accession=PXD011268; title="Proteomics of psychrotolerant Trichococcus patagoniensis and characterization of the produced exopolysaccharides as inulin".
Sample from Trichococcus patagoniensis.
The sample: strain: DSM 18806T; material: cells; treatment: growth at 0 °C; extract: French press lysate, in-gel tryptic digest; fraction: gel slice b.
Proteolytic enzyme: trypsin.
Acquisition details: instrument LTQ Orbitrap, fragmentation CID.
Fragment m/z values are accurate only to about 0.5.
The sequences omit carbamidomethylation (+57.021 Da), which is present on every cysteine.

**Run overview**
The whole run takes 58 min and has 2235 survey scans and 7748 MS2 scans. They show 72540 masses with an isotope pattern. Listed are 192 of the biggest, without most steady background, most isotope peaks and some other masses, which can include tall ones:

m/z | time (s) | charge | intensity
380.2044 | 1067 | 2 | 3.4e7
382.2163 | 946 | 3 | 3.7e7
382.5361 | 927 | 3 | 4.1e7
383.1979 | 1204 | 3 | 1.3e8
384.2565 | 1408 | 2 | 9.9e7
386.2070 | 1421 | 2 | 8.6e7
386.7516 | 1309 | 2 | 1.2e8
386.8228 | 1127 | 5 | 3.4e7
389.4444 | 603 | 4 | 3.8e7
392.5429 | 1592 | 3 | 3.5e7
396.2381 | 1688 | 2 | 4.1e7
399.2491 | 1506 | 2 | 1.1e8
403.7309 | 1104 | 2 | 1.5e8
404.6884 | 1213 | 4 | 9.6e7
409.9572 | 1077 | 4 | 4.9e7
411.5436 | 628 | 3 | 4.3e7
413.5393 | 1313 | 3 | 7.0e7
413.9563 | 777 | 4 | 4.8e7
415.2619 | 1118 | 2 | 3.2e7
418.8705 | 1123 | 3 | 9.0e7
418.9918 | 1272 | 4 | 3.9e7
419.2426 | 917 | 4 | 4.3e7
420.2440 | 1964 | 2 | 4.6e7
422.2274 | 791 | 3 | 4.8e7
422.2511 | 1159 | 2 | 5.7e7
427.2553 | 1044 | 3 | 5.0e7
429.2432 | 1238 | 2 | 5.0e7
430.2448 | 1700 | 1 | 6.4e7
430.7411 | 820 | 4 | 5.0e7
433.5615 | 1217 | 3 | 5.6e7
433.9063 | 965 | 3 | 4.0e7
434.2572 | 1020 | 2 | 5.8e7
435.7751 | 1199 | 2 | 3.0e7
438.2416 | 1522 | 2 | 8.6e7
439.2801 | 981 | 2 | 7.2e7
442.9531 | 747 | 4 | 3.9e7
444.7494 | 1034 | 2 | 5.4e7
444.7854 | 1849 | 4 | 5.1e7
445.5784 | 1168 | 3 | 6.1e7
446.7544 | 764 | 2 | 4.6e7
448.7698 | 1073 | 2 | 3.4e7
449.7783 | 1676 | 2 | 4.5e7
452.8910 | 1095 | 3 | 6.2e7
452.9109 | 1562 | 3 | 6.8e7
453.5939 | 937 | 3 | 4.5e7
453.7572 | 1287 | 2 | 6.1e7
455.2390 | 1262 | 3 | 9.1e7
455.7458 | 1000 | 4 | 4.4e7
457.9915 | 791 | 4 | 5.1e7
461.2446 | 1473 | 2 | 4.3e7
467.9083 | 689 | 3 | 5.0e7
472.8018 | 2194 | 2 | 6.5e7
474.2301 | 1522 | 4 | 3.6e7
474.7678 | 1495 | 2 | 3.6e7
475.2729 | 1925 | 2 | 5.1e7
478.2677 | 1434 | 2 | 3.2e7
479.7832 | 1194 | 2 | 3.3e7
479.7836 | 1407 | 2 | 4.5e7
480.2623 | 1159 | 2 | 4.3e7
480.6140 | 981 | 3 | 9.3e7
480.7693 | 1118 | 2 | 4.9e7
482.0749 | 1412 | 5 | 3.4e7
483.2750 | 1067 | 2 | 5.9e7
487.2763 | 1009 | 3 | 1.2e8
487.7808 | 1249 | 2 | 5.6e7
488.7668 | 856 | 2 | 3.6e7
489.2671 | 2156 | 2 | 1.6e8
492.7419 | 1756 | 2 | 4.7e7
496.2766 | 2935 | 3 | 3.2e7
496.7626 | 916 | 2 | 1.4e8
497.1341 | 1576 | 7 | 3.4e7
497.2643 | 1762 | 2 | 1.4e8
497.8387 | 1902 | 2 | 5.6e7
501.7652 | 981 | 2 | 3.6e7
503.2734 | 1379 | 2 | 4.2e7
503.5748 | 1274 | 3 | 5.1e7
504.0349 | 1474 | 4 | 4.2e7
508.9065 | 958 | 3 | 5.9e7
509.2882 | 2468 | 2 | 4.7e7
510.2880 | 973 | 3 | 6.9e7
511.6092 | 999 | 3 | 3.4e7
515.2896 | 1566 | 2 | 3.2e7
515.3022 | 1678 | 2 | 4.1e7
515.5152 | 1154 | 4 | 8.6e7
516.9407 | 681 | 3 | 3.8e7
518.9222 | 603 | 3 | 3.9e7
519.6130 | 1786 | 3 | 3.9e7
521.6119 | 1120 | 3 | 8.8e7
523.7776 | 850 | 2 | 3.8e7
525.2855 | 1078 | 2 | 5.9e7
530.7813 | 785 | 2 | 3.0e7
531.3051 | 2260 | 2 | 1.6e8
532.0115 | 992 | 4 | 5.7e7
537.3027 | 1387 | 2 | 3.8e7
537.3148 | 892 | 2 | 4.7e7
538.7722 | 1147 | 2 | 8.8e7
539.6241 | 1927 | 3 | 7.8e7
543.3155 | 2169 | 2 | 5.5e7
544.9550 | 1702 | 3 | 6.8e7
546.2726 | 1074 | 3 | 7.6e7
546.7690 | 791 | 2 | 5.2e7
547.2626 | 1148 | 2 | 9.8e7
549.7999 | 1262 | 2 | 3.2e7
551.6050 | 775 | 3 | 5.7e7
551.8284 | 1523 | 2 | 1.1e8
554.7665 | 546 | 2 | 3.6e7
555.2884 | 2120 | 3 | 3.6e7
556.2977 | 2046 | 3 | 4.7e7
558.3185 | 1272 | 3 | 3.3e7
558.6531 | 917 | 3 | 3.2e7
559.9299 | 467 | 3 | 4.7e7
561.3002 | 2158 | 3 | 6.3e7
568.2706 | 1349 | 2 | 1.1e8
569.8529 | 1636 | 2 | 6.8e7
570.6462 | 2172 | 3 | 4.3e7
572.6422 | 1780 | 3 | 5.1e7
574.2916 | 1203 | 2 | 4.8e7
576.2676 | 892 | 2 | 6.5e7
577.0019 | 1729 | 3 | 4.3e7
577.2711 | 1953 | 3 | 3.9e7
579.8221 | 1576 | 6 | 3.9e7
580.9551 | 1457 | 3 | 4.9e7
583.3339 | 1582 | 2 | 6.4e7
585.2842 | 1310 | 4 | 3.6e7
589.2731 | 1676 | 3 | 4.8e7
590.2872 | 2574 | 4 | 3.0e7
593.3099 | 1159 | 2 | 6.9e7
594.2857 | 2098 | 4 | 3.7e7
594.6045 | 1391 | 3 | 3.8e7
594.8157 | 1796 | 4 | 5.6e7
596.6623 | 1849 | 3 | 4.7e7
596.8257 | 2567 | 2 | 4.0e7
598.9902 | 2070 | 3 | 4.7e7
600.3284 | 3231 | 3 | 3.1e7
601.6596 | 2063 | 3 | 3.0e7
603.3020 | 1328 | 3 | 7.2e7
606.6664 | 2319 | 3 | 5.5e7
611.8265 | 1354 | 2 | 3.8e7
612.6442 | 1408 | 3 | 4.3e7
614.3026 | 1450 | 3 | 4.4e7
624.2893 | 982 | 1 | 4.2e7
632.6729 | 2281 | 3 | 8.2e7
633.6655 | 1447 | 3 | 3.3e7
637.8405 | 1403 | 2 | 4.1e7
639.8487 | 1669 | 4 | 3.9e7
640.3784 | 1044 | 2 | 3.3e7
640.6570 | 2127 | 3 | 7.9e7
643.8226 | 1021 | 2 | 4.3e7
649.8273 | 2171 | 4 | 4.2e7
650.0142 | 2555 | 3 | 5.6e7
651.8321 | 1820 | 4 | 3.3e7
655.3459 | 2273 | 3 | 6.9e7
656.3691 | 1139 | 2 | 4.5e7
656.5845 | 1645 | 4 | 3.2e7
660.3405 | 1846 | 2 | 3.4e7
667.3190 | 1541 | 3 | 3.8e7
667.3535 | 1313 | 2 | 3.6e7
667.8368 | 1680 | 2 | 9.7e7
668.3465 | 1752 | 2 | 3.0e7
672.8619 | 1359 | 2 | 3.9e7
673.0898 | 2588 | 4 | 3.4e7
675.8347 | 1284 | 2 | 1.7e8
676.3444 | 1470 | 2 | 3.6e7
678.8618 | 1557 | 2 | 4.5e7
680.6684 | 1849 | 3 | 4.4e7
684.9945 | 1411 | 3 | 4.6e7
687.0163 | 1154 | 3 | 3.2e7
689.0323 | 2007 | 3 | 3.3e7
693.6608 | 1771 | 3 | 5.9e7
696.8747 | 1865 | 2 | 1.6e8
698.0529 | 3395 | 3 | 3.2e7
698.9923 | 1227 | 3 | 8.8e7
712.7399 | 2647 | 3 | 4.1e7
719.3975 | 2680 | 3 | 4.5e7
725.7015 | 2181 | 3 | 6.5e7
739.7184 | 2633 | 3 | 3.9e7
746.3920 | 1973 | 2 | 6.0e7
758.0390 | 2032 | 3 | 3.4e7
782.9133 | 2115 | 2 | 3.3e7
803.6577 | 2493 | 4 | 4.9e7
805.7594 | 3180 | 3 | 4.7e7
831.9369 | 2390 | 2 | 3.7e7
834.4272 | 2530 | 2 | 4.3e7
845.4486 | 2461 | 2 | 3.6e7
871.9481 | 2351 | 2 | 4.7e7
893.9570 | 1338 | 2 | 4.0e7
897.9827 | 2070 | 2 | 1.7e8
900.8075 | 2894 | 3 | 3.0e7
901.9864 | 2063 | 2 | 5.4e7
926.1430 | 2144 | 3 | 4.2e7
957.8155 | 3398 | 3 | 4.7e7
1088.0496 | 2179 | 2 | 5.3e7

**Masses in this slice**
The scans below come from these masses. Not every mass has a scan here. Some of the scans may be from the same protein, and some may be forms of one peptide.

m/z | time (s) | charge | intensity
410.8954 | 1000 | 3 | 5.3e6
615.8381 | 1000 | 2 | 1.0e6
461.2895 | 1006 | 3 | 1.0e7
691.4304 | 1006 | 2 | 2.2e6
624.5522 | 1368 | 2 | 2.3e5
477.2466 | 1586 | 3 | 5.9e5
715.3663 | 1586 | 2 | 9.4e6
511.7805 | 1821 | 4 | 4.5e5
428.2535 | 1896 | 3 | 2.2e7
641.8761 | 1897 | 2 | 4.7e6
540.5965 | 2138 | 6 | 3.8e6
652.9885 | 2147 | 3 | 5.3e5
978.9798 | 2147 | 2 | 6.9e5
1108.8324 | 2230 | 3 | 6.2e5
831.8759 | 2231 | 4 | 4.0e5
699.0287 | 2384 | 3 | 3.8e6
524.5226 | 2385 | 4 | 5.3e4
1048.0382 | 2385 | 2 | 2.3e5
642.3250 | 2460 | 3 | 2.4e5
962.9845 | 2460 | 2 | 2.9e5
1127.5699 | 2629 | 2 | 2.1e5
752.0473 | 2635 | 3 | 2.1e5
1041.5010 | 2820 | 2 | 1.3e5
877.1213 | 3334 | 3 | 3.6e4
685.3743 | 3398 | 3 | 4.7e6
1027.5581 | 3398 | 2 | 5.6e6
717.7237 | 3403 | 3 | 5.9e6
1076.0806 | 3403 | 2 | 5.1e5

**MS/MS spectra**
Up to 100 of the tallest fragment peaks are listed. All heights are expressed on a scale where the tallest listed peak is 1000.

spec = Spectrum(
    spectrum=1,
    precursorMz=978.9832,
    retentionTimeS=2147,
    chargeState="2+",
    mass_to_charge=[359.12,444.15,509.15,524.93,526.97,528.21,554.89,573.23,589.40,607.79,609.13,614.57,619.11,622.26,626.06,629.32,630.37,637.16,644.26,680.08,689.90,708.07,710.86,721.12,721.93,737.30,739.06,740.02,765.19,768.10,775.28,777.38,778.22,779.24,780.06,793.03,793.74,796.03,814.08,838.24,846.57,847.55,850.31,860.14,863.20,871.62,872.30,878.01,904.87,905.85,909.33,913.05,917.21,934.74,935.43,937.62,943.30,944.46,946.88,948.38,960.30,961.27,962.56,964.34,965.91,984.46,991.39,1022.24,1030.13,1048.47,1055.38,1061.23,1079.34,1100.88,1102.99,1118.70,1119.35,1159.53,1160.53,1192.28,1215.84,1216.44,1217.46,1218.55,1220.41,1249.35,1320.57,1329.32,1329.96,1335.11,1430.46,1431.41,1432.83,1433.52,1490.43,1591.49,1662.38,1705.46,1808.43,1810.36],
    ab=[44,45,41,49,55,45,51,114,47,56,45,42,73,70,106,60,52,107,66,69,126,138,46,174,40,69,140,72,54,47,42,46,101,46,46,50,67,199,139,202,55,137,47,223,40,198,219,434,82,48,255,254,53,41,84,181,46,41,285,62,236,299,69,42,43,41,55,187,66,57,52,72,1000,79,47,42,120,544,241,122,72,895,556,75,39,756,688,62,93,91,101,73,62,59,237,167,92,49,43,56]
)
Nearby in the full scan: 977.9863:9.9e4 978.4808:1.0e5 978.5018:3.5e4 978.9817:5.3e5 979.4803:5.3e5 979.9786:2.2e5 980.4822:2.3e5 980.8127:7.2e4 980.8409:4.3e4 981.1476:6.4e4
Top hit: M(+15.99)M(+15.99)ATGIAGIGLATDSMSAVK
Probability: 99%
Runners-up: -
Source protein: Formate acetyltransferase (C8U37_10680, A0A2T5IM95)
Fragment assignments:
y6	622.26
y8	838.24
y9	909.33
y10	1022.24
y11	1079.34
y12	1192.28
y13	1249.35
y14	1320.57
y15	1433.52
y16	1490.43
y17	1591.49
y17++	796.03
y18	1662.38
b6	637.16
b7	708.07
b8	765.19
b9	878.01
b10	935.43
b12	1119.35
b13	1220.41
y11-H2O	1061.23
b6-H2O	619.11
b7-H2O	689.90
b9-H2O	860.14
b10-H2O	917.21
b11-H2O	1030.13
a6	609.13
a7	680.08
a9	850.31

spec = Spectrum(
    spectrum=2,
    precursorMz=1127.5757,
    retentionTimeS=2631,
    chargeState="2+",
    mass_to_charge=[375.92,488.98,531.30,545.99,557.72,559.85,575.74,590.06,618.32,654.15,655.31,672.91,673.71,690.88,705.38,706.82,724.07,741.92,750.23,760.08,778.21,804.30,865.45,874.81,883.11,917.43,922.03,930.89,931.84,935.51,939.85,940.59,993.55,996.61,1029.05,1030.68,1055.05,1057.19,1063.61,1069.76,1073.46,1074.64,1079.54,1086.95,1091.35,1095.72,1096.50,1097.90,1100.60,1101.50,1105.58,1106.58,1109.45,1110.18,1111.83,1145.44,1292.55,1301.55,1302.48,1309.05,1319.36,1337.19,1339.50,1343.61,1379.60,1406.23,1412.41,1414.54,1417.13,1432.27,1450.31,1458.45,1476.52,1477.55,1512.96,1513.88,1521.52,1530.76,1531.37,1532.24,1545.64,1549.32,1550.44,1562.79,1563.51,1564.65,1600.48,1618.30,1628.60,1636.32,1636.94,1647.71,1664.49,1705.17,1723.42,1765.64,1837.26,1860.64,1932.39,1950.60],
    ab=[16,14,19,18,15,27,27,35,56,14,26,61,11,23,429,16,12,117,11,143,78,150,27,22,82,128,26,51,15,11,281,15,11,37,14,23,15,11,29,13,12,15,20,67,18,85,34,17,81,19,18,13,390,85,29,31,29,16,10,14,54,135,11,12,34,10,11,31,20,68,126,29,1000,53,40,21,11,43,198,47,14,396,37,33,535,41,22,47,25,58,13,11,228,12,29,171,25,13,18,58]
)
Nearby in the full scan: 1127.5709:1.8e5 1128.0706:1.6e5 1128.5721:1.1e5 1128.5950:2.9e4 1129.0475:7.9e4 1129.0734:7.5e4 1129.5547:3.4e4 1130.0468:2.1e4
Top hit: DFILTTSPSM(+15.99)DILVSSNLER
Probability: 99%
Runners-up: -
Source protein: Threonine synthase (C8U37_11926, A0A2T5IDU3)
Fragment assignments:
y5	618.32
y6	705.38
y7	804.30
y8	917.43
y10	1145.44
y11	1292.55
y12	1379.60
y13	1476.52
y14	1563.51
y15	1664.49
y16	1765.64
y16++	883.11
y17++	939.85
b5	590.06
b7	778.21
b10	1109.45
b12	1337.19
b13	1450.31
b14	1549.32
b16	1723.42
b18	1950.60
y13-H2O	1458.45
b7-H2O	760.08
b12-H2O	1319.36
b14-H2O	1531.37
y13 isotope	1477.55
b14-H2O isotope	1532.24
b14 isotope	1550.44
y14 isotope	1564.65

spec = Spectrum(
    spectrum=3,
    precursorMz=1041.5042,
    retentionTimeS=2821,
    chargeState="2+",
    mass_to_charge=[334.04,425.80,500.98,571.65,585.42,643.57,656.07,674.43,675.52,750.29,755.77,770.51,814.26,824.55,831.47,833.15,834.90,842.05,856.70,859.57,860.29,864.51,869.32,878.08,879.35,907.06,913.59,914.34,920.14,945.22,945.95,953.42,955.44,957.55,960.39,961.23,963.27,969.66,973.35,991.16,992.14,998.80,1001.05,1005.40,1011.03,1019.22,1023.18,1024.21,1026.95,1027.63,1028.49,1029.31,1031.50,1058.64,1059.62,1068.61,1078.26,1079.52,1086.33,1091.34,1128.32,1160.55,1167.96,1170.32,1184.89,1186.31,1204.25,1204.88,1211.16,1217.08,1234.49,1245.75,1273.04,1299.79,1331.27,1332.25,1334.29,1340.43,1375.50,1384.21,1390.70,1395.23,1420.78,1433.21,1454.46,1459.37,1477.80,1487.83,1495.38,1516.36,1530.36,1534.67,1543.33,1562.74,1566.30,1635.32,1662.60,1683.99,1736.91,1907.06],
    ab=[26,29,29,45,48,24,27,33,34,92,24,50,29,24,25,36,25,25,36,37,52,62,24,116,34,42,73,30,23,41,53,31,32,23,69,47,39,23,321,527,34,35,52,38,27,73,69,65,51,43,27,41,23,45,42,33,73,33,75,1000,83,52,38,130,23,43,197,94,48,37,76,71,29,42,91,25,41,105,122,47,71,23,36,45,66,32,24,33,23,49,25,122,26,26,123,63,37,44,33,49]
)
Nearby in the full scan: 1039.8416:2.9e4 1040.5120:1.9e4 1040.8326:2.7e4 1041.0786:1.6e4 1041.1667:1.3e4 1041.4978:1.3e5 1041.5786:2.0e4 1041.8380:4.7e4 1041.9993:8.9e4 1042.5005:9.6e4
Top hit: AFDLTGSWLPDETM(+15.99)DVIR
Probability: 99%
Runners-up: -
Source protein: Isocitrate dehydrogenase [NADP] (C8U37_101225, A0A2T5IRE4)
Fragment assignments:
y6	750.29
y7	879.35
y9	1091.34
y10	1204.25
y11	1390.70
y13	1534.67
b3	334.04
b8	878.08
b9	991.16
b8-H2O	860.29
b9-H2O	973.35
b9 isotope	992.14

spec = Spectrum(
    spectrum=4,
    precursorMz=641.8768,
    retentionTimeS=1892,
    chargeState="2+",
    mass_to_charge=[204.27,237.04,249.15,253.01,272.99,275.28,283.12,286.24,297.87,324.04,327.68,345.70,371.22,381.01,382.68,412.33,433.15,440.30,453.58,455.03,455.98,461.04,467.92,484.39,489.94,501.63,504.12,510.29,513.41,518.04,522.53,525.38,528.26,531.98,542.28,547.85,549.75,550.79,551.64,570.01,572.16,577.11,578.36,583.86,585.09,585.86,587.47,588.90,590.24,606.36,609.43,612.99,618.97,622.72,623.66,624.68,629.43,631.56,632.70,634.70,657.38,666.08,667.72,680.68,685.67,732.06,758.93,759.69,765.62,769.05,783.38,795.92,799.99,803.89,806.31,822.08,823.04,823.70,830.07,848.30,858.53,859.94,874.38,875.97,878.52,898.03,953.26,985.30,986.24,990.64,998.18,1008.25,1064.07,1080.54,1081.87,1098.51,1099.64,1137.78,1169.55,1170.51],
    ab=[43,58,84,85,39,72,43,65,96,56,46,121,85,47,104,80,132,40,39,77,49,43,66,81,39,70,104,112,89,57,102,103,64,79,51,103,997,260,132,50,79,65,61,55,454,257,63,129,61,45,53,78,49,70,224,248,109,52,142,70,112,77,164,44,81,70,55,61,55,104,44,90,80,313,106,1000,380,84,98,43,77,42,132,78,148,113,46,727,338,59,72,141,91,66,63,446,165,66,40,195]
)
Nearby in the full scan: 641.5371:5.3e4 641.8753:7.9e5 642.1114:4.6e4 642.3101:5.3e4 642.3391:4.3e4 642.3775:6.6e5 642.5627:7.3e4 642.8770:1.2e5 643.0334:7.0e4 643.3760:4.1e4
Top hit: IALYGVDYLKK
Probability: 99%
Runners-up: -
Source protein: Formate acetyltransferase (C8U37_10680, A0A2T5IM95)
Fragment assignments:
y5	666.08
y7	822.08
y8	985.30
y9	1098.51
y9++	549.75
y10	1169.55
y10++	585.09
b3	297.87
b4	461.04
b5	518.04
b7	732.06
b9	1008.25
y9-H2O	1080.54
a4	433.15
parent-H2O++	632.70
y7 isotope	823.04
y8 isotope	986.24
y9 isotope	1099.64

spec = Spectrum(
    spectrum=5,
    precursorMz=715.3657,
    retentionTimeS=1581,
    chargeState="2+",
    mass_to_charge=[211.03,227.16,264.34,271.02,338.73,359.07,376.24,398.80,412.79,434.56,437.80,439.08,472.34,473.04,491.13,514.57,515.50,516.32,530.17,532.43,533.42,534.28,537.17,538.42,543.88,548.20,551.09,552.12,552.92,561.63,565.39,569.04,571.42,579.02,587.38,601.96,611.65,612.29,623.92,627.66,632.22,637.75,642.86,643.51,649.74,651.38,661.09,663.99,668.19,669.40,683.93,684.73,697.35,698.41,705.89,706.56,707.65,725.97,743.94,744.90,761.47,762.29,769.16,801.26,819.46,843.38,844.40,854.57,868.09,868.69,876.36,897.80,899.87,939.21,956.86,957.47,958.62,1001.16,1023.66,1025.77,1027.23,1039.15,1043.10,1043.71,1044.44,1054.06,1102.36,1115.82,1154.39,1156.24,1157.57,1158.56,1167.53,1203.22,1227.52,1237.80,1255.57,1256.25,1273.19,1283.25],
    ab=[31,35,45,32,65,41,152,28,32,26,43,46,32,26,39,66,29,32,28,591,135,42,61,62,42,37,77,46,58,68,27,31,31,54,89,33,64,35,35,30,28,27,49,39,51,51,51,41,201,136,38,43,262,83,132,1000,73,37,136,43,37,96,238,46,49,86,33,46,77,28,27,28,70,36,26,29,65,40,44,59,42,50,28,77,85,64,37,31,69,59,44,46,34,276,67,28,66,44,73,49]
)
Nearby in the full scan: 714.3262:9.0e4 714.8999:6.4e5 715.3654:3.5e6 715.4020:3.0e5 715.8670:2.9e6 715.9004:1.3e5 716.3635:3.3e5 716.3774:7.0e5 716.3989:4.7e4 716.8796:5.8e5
Top hit: ILTYAVTGGYDEK
Probability: 99%
Runners-up: -
Source protein: Formate acetyltransferase (C8U37_10680, A0A2T5IM95)
Fragment assignments:
y6	668.19
y7	769.16
y9	939.21
y10	1102.36
y11	1203.22
b2	227.16
b4	491.13
b7	762.29
b8	819.46
b9	876.36
b11	1154.39
y7-H2O++	376.24
b4-H2O	473.04
b8-H2O	801.26
parent-H2O++	706.56

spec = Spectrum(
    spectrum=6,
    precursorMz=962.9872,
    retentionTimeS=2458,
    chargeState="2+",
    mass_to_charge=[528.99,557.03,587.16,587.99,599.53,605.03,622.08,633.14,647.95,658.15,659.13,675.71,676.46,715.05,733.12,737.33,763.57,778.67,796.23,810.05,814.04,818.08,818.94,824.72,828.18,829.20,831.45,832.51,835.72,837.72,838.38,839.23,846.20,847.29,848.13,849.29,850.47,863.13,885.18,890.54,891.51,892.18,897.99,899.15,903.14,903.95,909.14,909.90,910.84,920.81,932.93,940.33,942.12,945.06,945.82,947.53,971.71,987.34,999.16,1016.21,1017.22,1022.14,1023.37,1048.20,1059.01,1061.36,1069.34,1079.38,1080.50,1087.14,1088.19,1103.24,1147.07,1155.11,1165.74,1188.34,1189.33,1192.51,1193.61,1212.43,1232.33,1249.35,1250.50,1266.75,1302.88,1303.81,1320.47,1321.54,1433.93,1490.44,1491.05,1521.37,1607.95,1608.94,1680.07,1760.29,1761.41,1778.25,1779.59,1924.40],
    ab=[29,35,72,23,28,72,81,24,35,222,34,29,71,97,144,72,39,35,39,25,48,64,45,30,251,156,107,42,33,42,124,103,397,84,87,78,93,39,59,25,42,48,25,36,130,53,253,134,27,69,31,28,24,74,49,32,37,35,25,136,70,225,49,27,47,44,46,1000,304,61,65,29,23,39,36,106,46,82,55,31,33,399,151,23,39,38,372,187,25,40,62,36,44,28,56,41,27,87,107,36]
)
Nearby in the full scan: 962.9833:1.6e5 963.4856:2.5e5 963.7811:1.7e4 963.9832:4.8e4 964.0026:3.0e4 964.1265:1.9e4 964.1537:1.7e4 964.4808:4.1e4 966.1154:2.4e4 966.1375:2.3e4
Against scan 1, this peptide measures about 31.99 Da lighter. The peaks in common include scan 1's y8, y9, y10, y11, y12, y13, y14 and y16. Moved by the same mass: that scan's b8 to 733.12, b9 to 846.20, b10 to 903.14, b13 to 1188.34.
Top hit: MMATGIAGIGLATDSMSAVK
Probability: 99%
Runners-up: -
Source protein: Formate acetyltransferase (C8U37_10680, A0A2T5IM95)
Fragment assignments:
y6	622.08
y8	838.38
y9	909.14
y10	1022.14
y11	1079.38
y12	1192.51
y13	1249.35
y14	1320.47
y16	1490.44
b8	733.12
b9	846.20
b10	903.14
b11	1016.21
b13	1188.34
b16	1521.37
y9-NH3	892.18
y11-H2O	1061.36
y13-NH3	1232.33
b6-H2O	587.16
b7-H2O	658.15
b8-H2O	715.05
b9-H2O	828.18
b10-H2O	885.18
b12-H2O	1069.34
b6-H2O isotope	587.99
b7-H2O isotope	659.13
b9-H2O isotope	829.20
b9 isotope	847.29
b10 isotope	903.95
b11 isotope	1017.22
y11 isotope	1080.50
b13 isotope	1189.33
y12 isotope	1193.61
y13 isotope	1250.50
y14 isotope	1321.54

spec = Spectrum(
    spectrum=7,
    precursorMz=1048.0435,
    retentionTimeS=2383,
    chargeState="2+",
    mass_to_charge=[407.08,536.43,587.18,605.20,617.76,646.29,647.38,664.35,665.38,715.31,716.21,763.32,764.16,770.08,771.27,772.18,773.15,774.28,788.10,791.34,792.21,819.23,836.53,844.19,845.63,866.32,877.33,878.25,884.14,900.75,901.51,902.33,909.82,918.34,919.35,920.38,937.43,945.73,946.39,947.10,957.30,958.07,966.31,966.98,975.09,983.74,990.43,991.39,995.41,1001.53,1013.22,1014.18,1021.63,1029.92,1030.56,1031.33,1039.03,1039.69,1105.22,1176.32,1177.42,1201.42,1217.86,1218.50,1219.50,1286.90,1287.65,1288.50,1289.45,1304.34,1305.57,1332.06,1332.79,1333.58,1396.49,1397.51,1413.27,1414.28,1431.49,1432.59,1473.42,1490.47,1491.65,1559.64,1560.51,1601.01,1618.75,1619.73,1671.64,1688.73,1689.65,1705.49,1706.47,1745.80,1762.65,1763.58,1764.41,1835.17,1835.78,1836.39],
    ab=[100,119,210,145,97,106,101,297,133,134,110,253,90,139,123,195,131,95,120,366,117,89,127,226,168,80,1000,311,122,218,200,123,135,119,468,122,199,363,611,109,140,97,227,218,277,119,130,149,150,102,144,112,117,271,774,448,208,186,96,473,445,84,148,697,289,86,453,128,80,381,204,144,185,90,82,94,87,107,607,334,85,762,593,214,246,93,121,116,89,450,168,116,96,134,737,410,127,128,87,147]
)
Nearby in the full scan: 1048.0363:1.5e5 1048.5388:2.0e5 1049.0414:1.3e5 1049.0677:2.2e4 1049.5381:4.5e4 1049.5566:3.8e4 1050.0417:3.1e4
Top hit: GFKGSQWQEGINVQEFIK
Probability: 99%
Runners-up: -
Source protein: Formate acetyltransferase (C8U37_10680, A0A2T5IM95)
Fragment assignments:
y3	407.08
y4	536.43
y5	664.35
y6	763.32
y7	877.33
y8	990.43
y10	1176.32
y11	1304.34
y12	1490.47
y13	1618.75
y15	1762.65
y16++	946.39
b6	605.20
b7	791.34
b8	919.35
b10	1105.22
b11	1218.50
b13	1431.49
b14	1559.64
b15	1688.73
b16	1835.78
y5-H2O	646.29
b6-H2O	587.18
b11-NH3	1201.42
b15-NH3	1671.64
parent-H2O++	1039.03
y5 isotope	665.38
y6 isotope	764.16
b7 isotope	792.21
y7 isotope	878.25
b8 isotope	920.38
b11 isotope	1219.50
b13 isotope	1432.59
y12 isotope	1491.65
b14 isotope	1560.51
y13 isotope	1619.73
b15 isotope	1689.65
y15 isotope	1763.58

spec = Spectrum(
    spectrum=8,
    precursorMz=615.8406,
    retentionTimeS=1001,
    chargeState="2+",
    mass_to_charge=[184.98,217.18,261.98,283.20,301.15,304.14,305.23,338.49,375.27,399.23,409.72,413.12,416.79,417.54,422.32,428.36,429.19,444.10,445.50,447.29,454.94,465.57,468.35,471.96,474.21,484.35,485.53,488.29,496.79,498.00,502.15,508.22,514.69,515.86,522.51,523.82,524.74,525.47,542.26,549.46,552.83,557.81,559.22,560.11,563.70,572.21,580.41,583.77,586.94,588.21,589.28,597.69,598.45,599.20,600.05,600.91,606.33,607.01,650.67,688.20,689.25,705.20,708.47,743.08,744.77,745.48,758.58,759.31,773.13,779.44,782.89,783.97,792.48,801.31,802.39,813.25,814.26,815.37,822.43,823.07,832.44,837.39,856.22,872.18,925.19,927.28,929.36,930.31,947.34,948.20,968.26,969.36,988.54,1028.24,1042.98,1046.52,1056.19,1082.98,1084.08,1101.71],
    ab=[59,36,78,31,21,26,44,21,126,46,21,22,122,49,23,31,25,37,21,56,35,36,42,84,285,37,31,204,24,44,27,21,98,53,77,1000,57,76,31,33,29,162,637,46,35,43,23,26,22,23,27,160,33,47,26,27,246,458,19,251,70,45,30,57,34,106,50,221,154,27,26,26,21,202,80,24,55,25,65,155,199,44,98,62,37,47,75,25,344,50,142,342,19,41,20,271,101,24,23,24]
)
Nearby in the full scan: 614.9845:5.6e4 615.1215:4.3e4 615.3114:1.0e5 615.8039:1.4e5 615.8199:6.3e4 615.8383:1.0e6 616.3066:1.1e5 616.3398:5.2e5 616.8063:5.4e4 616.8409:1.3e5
Top hit: IAVDSEKLAER
Probability: 99%
Runners-up: -
Source protein: Ferrous iron transport protein B (C8U37_10218, A0A2T5IQ14)
Fragment assignments:
y2	304.14
y3	375.27
y4	488.29
y6	745.48
y7	832.44
y7++	416.79
y8	947.34
y8++	474.21
y9	1046.52
y9++	523.82
y10++	559.22
b2	184.98
b4	399.23
b8	856.22
parent-H2O++	607.01
y8 isotope	948.20

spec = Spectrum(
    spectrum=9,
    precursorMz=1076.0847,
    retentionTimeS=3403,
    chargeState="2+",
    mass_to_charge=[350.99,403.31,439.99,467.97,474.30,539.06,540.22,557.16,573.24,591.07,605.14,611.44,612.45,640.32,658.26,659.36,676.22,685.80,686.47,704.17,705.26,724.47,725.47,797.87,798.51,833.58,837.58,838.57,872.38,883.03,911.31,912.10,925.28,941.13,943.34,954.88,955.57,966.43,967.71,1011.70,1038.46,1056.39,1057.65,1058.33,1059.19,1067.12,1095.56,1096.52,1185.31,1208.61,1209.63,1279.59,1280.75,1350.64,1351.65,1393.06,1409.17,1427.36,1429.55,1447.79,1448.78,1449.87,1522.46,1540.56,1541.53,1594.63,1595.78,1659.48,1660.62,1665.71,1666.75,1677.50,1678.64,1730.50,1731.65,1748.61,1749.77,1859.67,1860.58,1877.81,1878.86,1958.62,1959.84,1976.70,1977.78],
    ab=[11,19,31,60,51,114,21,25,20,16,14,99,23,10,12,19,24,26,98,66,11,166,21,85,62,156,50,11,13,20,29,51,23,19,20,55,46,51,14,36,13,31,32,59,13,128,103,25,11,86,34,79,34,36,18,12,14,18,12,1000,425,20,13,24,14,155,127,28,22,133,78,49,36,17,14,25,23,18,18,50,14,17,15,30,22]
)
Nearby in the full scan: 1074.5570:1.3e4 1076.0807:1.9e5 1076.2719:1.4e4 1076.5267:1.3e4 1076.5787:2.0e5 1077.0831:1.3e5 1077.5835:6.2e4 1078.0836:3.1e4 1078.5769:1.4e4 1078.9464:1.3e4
Top hit: ELSGVAFPAAIEELLHAEVR
Probability: 99%
Runners-up: -
Source protein: Threonine synthase (C8U37_11926, A0A2T5IDU3)
Fragment assignments:
y4	474.30
y5	611.44
y6	724.47
y7	837.58
y8	966.43
y9	1095.56
y10	1208.61
y11	1279.59
y12	1350.64
y13	1447.79
y14	1594.63
y14++	797.87
y15	1665.71
y15++	833.58
y18++	954.88
y19++	1011.70
b6	557.16
b7	704.17
b11	1056.39
b18	1877.81
b6-H2O	539.06
b7-H2O	686.47
b10-H2O	925.28
parent-H2O++	1067.12
b6-H2O isotope	540.22
y5 isotope	612.45
b7 isotope	705.26
y6 isotope	725.47
y7 isotope	838.57
y9 isotope	1096.52
y10 isotope	1209.63
y11 isotope	1280.75
y12 isotope	1351.65
y13 isotope	1448.78
y14 isotope	1595.78
y15 isotope	1666.75
b18 isotope	1878.86

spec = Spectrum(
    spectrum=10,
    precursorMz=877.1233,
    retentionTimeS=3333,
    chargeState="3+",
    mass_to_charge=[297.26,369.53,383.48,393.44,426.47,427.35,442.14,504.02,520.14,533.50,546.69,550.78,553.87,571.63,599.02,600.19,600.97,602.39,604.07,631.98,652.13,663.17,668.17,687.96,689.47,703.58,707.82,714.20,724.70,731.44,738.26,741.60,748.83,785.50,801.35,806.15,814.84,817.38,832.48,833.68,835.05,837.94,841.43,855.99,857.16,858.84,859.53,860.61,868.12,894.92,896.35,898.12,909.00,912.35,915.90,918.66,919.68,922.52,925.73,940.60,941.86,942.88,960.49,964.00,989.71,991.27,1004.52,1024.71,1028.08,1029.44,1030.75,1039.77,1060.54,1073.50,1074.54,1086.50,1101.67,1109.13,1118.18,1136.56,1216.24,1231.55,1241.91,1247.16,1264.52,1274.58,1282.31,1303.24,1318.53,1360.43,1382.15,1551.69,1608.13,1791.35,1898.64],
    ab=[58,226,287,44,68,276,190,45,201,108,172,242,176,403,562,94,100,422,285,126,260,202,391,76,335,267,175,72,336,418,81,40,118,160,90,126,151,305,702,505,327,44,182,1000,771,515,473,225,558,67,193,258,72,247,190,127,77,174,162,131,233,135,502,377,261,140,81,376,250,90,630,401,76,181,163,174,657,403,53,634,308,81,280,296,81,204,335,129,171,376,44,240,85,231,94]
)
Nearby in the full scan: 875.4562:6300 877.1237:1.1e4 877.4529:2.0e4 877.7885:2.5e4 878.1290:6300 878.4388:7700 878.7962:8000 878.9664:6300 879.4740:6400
Top hit: VVDLPGAYSLAAFTSEENITSAFVK
Probability: 90%
Runners-up: -
Source protein: Ferrous iron transport protein B (C8U37_10218, A0A2T5IQ14)
Fragment assignments:
y3	393.44
y7++	383.48
y12++	663.17
y23++	1216.24
b4	427.35
b11	1086.50
b14++	703.58
b20++	1039.77
y6 or b7	652.13
y18++ or b19++	989.71

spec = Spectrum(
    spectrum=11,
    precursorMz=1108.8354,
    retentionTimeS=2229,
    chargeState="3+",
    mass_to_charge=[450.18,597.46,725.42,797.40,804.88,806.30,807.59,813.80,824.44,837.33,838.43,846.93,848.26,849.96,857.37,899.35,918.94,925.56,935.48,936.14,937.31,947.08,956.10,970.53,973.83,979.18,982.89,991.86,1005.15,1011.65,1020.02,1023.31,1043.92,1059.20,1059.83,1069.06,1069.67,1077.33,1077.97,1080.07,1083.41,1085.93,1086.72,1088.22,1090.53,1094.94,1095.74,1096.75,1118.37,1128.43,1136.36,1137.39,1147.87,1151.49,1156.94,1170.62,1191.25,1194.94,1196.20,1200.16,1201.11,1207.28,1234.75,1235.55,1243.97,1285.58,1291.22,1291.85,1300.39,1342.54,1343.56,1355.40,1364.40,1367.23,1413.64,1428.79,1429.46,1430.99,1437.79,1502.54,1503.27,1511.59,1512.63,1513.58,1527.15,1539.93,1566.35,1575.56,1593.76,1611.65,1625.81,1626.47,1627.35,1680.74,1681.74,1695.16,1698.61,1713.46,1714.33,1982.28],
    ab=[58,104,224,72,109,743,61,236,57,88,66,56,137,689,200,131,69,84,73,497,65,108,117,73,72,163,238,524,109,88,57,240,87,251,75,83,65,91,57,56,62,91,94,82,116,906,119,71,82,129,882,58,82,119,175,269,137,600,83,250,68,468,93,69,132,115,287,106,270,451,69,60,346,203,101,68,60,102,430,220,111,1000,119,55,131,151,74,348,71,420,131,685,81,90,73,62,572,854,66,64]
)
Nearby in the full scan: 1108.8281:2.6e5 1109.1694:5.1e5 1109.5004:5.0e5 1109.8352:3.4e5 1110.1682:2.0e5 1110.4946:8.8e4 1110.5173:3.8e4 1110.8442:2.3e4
Top hit: HYYGSNDVSIACCVSPTAGDTGSSIQFFGAR
Probability: 99%
Runners-up: -
Source protein: Formate acetyltransferase (C8U37_10680, A0A2T5IM95)
Fragment assignments:
y4	450.18
y6	725.42
y8	925.56
y11	1170.62
y12	1285.58
y13	1342.54
y14	1413.64
y16	1611.65
y16++	806.30
y17	1698.61
y17++	849.96
y18++	899.35
y19++	979.18
y20++	1059.20
y21++	1094.94
y22++	1151.49
y23++	1194.94
y28++	1430.99
b7	837.33
b8	936.14
b9	1023.31
b10	1136.36
b11	1207.28
b12	1367.23
b14	1626.47
b14++	813.80
b15	1713.46
b15++	857.37
b17++	956.10
b18++	991.86
b20++	1077.97
b21++	1128.43
b22++	1156.94
b23++	1200.16
b24++	1243.97
b25++	1300.39
b26++	1364.40
b27++	1437.79
b28++	1511.59
b29++	1539.93
b30++	1575.56
y16-H2O++	797.40
y19-H2O++	970.53
y21-H2O++	1085.93
b9-H2O	1005.15
b10-H2O	1118.37
b15-H2O++	848.26
b18-H2O++	982.89
b22-H2O++	1147.87
b26-H2O++	1355.40
b28-H2O++	1502.54
b8 isotope	937.31
b10 isotope	1137.39
y13 isotope	1343.56
b14 isotope	1627.35
b15 isotope	1714.33

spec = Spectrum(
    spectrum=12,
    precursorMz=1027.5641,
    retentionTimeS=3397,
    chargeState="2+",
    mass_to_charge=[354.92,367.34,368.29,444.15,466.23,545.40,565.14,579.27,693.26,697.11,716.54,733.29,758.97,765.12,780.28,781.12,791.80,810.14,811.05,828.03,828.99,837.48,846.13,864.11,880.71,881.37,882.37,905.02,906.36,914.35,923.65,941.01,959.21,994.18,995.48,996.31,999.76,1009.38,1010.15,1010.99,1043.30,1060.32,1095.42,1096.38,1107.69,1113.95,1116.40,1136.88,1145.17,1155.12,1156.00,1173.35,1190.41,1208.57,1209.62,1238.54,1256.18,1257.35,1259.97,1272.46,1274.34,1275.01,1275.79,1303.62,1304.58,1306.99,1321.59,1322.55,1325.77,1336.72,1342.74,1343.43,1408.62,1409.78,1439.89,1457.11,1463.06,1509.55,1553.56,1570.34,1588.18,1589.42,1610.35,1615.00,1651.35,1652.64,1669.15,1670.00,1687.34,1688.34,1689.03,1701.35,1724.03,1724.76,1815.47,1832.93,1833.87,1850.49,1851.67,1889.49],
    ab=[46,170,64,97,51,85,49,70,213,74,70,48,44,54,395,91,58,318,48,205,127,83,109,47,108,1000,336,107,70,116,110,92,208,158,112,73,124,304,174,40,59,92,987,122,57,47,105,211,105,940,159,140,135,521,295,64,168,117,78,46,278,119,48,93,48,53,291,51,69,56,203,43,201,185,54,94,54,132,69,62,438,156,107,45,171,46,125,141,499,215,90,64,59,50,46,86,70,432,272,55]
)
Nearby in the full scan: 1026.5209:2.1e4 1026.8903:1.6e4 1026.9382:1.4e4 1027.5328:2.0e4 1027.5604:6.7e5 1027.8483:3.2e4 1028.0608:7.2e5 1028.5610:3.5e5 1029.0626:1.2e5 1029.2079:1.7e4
Top hit: NSEITTSILTITSNIVYGK
Probability: 99%
Runners-up: -
Source protein: Formate acetyltransferase (C8U37_10680, A0A2T5IM95)
Fragment assignments:
y4	466.23
y5	579.27
y6	693.26
y7	780.28
y8	881.37
y9	994.18
y10	1095.42
y11	1208.57
y12	1321.59
y13	1408.62
y14	1509.55
b4	444.15
b7	733.29
b8	846.13
b9	959.21
b10	1060.32
b11	1173.35
b12	1274.34
y12-H2O	1303.62
b10-NH3	1043.30
b13-H2O	1343.43
b17-H2O	1832.93
y7 isotope	781.12
y8 isotope	882.37
y10 isotope	1096.38
y11 isotope	1209.62
y12 isotope	1322.55
y13 isotope	1409.78

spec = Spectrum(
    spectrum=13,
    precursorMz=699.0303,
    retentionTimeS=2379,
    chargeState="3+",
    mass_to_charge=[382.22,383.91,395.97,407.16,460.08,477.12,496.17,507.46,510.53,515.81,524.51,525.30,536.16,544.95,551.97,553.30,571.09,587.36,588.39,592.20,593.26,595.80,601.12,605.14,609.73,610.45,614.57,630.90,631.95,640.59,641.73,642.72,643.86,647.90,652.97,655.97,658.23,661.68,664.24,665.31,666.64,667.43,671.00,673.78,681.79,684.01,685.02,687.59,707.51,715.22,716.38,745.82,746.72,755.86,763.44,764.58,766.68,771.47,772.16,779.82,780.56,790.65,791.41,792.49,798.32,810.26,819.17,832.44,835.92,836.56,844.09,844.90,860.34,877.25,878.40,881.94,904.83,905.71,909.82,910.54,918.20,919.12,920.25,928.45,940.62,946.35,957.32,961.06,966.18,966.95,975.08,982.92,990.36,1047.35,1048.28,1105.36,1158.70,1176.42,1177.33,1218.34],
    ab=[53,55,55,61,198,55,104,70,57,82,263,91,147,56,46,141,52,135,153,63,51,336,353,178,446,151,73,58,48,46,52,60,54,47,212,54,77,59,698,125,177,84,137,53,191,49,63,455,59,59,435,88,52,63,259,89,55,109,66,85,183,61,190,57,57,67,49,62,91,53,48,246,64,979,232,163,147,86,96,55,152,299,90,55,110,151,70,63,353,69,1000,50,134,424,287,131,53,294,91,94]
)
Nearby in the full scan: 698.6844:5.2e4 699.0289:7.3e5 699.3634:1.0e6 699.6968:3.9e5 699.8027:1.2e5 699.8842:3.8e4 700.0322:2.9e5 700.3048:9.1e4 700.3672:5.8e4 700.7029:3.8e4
Same neutral mass as scan 7, in a different charge state and at about the same time. Shared peaks include that scan's b11, y3, y4, y5, y7, y8, y10 and y16++.
Top hit: GFKGSQWQEGINVQEFIK
Probability: 99%
Runners-up: -
Source protein: Formate acetyltransferase (C8U37_10680, A0A2T5IM95)
Fragment assignments:
y3	407.16
y4	536.16
y5	664.24
y7	877.25
y8	990.36
y9	1047.35
y10	1176.42
y11++	652.97
y12++	745.82
y15++	881.94
y16++	946.35
b5	477.12
b6	605.14
b8	919.12
b10	1105.36
b10++	553.30
b11	1218.34
b11++	609.73
b12++	666.64
b13++	716.38
b15++	844.90
b16++	918.20
b17++	975.08
b15-H2O++	835.92
b5-NH3 or b8++	460.08
b9++ or y9++	524.51
b11-H2O++ or b11-NH3++	601.12
y5 isotope	665.31
y7 isotope	878.40
b8 isotope	920.25
y10 isotope	1177.33

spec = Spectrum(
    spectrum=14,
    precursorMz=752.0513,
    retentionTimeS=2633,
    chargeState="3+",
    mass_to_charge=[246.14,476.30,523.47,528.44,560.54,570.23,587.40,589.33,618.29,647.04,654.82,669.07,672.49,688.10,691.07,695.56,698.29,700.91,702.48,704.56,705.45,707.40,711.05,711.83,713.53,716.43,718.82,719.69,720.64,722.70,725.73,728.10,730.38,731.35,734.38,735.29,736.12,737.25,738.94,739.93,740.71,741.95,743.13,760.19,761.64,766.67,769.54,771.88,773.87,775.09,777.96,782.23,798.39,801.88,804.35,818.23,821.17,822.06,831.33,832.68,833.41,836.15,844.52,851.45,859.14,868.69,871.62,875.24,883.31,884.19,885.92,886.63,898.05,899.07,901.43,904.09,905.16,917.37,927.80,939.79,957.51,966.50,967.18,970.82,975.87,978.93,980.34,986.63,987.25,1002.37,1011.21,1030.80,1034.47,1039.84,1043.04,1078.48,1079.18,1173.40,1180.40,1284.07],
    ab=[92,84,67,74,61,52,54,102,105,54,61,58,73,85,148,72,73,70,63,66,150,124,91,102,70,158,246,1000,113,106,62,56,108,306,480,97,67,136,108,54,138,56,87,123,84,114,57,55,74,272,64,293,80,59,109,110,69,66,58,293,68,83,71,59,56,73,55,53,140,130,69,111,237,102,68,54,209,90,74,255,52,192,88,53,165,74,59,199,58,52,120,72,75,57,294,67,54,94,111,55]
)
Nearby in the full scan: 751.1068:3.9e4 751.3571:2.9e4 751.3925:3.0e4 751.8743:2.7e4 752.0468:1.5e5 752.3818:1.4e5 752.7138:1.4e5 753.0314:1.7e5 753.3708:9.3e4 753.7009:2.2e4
The same neutral mass as scan 2, at another charge and at about the same time. Shared peaks include that scan's y5, y6, y7, y8 and y16++.
Top hit: DFILTTSPSM(+15.99)DILVSSNLER
Probability: 99%
Runners-up: -
Source protein: Threonine synthase (C8U37_11926, A0A2T5IDU3)
Fragment assignments:
y5	618.29
y6	705.45
y7	804.35
y8	917.37
y11++	647.04
y13++	738.94
y16++	883.31
b18++	975.87
b18-H2O++	967.18

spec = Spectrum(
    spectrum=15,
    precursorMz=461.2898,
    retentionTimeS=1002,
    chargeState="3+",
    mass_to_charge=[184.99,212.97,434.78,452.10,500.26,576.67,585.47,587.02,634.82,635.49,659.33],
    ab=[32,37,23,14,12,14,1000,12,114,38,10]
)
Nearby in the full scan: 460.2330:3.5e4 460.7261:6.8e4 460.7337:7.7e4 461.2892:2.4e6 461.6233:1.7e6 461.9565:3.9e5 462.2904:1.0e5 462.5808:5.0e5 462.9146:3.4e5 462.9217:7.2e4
Top hit: IVGLQTEKPLKR
Probability: 90%
Runners-up: -
Source protein: Formate acetyltransferase (C8U37_10680, A0A2T5IM95)
Fragment assignments:
y10++	585.47
y11++	634.82
b2	212.97
a2	184.99

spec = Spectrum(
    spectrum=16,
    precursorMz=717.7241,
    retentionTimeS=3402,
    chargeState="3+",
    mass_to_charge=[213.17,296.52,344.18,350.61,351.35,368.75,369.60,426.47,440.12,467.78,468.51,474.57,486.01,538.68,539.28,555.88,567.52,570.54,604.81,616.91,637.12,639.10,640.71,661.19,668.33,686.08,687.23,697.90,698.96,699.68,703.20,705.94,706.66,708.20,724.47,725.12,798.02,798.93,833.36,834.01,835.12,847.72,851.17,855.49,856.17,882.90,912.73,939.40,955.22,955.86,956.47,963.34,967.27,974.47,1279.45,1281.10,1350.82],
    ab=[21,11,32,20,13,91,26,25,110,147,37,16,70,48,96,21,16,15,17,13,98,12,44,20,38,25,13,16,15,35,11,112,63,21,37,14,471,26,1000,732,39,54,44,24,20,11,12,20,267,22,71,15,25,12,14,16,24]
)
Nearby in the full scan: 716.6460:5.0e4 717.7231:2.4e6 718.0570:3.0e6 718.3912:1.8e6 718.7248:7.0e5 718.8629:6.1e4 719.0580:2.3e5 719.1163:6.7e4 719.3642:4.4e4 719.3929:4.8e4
Same neutral mass as scan 9, in a different charge state and at about the same time. Shared peaks include scan 9's y12, y14++, y15++ and y18++.
Top hit: ELSGVAFPAAIEELLHAEVR
Probability: 99%
Runners-up: -
Source protein: Threonine synthase (C8U37_11926, A0A2T5IDU3)
Fragment assignments:
y11++	640.71
y12	1350.82
y14++	798.02
y15++	833.36
y18++	955.22
y18+++	637.12
b18++	939.40
b6-H2O	539.28

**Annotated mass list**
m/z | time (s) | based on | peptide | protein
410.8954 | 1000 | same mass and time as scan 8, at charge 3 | IAVDSEKLAER | Ferrous iron transport protein B (A0A2T5IQ14)
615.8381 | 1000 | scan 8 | IAVDSEKLAER | Ferrous iron transport protein B (A0A2T5IQ14)
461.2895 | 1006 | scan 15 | IVGLQTEKPLKR | Formate acetyltransferase (A0A2T5IM95)
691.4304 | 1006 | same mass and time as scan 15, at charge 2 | IVGLQTEKPLKR | Formate acetyltransferase (A0A2T5IM95)
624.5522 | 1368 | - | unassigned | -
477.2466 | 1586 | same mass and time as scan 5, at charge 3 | ILTYAVTGGYDEK | Formate acetyltransferase (A0A2T5IM95)
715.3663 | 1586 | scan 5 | ILTYAVTGGYDEK | Formate acetyltransferase (A0A2T5IM95)
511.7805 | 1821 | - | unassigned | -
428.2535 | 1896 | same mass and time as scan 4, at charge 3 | IALYGVDYLKK | Formate acetyltransferase (A0A2T5IM95)
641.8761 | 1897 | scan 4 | IALYGVDYLKK | Formate acetyltransferase (A0A2T5IM95)
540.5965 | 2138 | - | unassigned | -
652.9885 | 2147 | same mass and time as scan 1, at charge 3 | M(+15.99)M(+15.99)ATGIAGIGLATDSMSAVK | Formate acetyltransferase (A0A2T5IM95)
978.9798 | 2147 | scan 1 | M(+15.99)M(+15.99)ATGIAGIGLATDSMSAVK | Formate acetyltransferase (A0A2T5IM95)
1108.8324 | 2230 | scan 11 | HYYGSNDVSIACCVSPTAGDTGSSIQFFGAR | Formate acetyltransferase (A0A2T5IM95)
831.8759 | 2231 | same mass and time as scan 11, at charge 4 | HYYGSNDVSIACCVSPTAGDTGSSIQFFGAR | Formate acetyltransferase (A0A2T5IM95)
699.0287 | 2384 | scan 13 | GFKGSQWQEGINVQEFIK | Formate acetyltransferase (A0A2T5IM95)
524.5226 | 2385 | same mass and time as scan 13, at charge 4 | GFKGSQWQEGINVQEFIK | Formate acetyltransferase (A0A2T5IM95)
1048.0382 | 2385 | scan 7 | GFKGSQWQEGINVQEFIK | Formate acetyltransferase (A0A2T5IM95)
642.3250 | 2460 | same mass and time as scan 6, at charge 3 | MMATGIAGIGLATDSMSAVK | Formate acetyltransferase (A0A2T5IM95)
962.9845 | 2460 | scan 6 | MMATGIAGIGLATDSMSAVK | Formate acetyltransferase (A0A2T5IM95)
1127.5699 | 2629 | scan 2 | DFILTTSPSM(+15.99)DILVSSNLER | Threonine synthase (A0A2T5IDU3)
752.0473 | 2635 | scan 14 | DFILTTSPSM(+15.99)DILVSSNLER | Threonine synthase (A0A2T5IDU3)
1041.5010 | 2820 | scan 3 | AFDLTGSWLPDETM(+15.99)DVIR | Isocitrate dehydrogenase [NADP] (A0A2T5IRE4)
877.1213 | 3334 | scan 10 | VVDLPGAYSLAAFTSEENITSAFVK | Ferrous iron transport protein B (A0A2T5IQ14)
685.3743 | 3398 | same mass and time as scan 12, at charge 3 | NSEITTSILTITSNIVYGK | Formate acetyltransferase (A0A2T5IM95)
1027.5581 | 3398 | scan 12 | NSEITTSILTITSNIVYGK | Formate acetyltransferase (A0A2T5IM95)
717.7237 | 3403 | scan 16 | ELSGVAFPAAIEELLHAEVR | Threonine synthase (A0A2T5IDU3)
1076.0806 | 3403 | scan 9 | ELSGVAFPAAIEELLHAEVR | Threonine synthase (A0A2T5IDU3)

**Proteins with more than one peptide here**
- Scans 1, 4, 5, 6, 7, 11, 12, 13 and 15: 7 peptides of Formate acetyltransferase (C8U37_10680, A0A2T5IM95). These scans cover residues 7-24, 90-101, 178-188, 397-427, 433-445, 513-532 and 589-607 of its 756 residues.
- Scans 2, 9, 14 and 16: 2 peptides of Threonine synthase (C8U37_11926, A0A2T5IDU3). These scans cover residues 311-330 and 455-474 of its 495 residues.
- Scans 8 and 10: 2 peptides of Ferrous iron transport protein B (C8U37_10218, A0A2T5IQ14). These scans cover residues 23-47 and 95-105 of its 631 residues.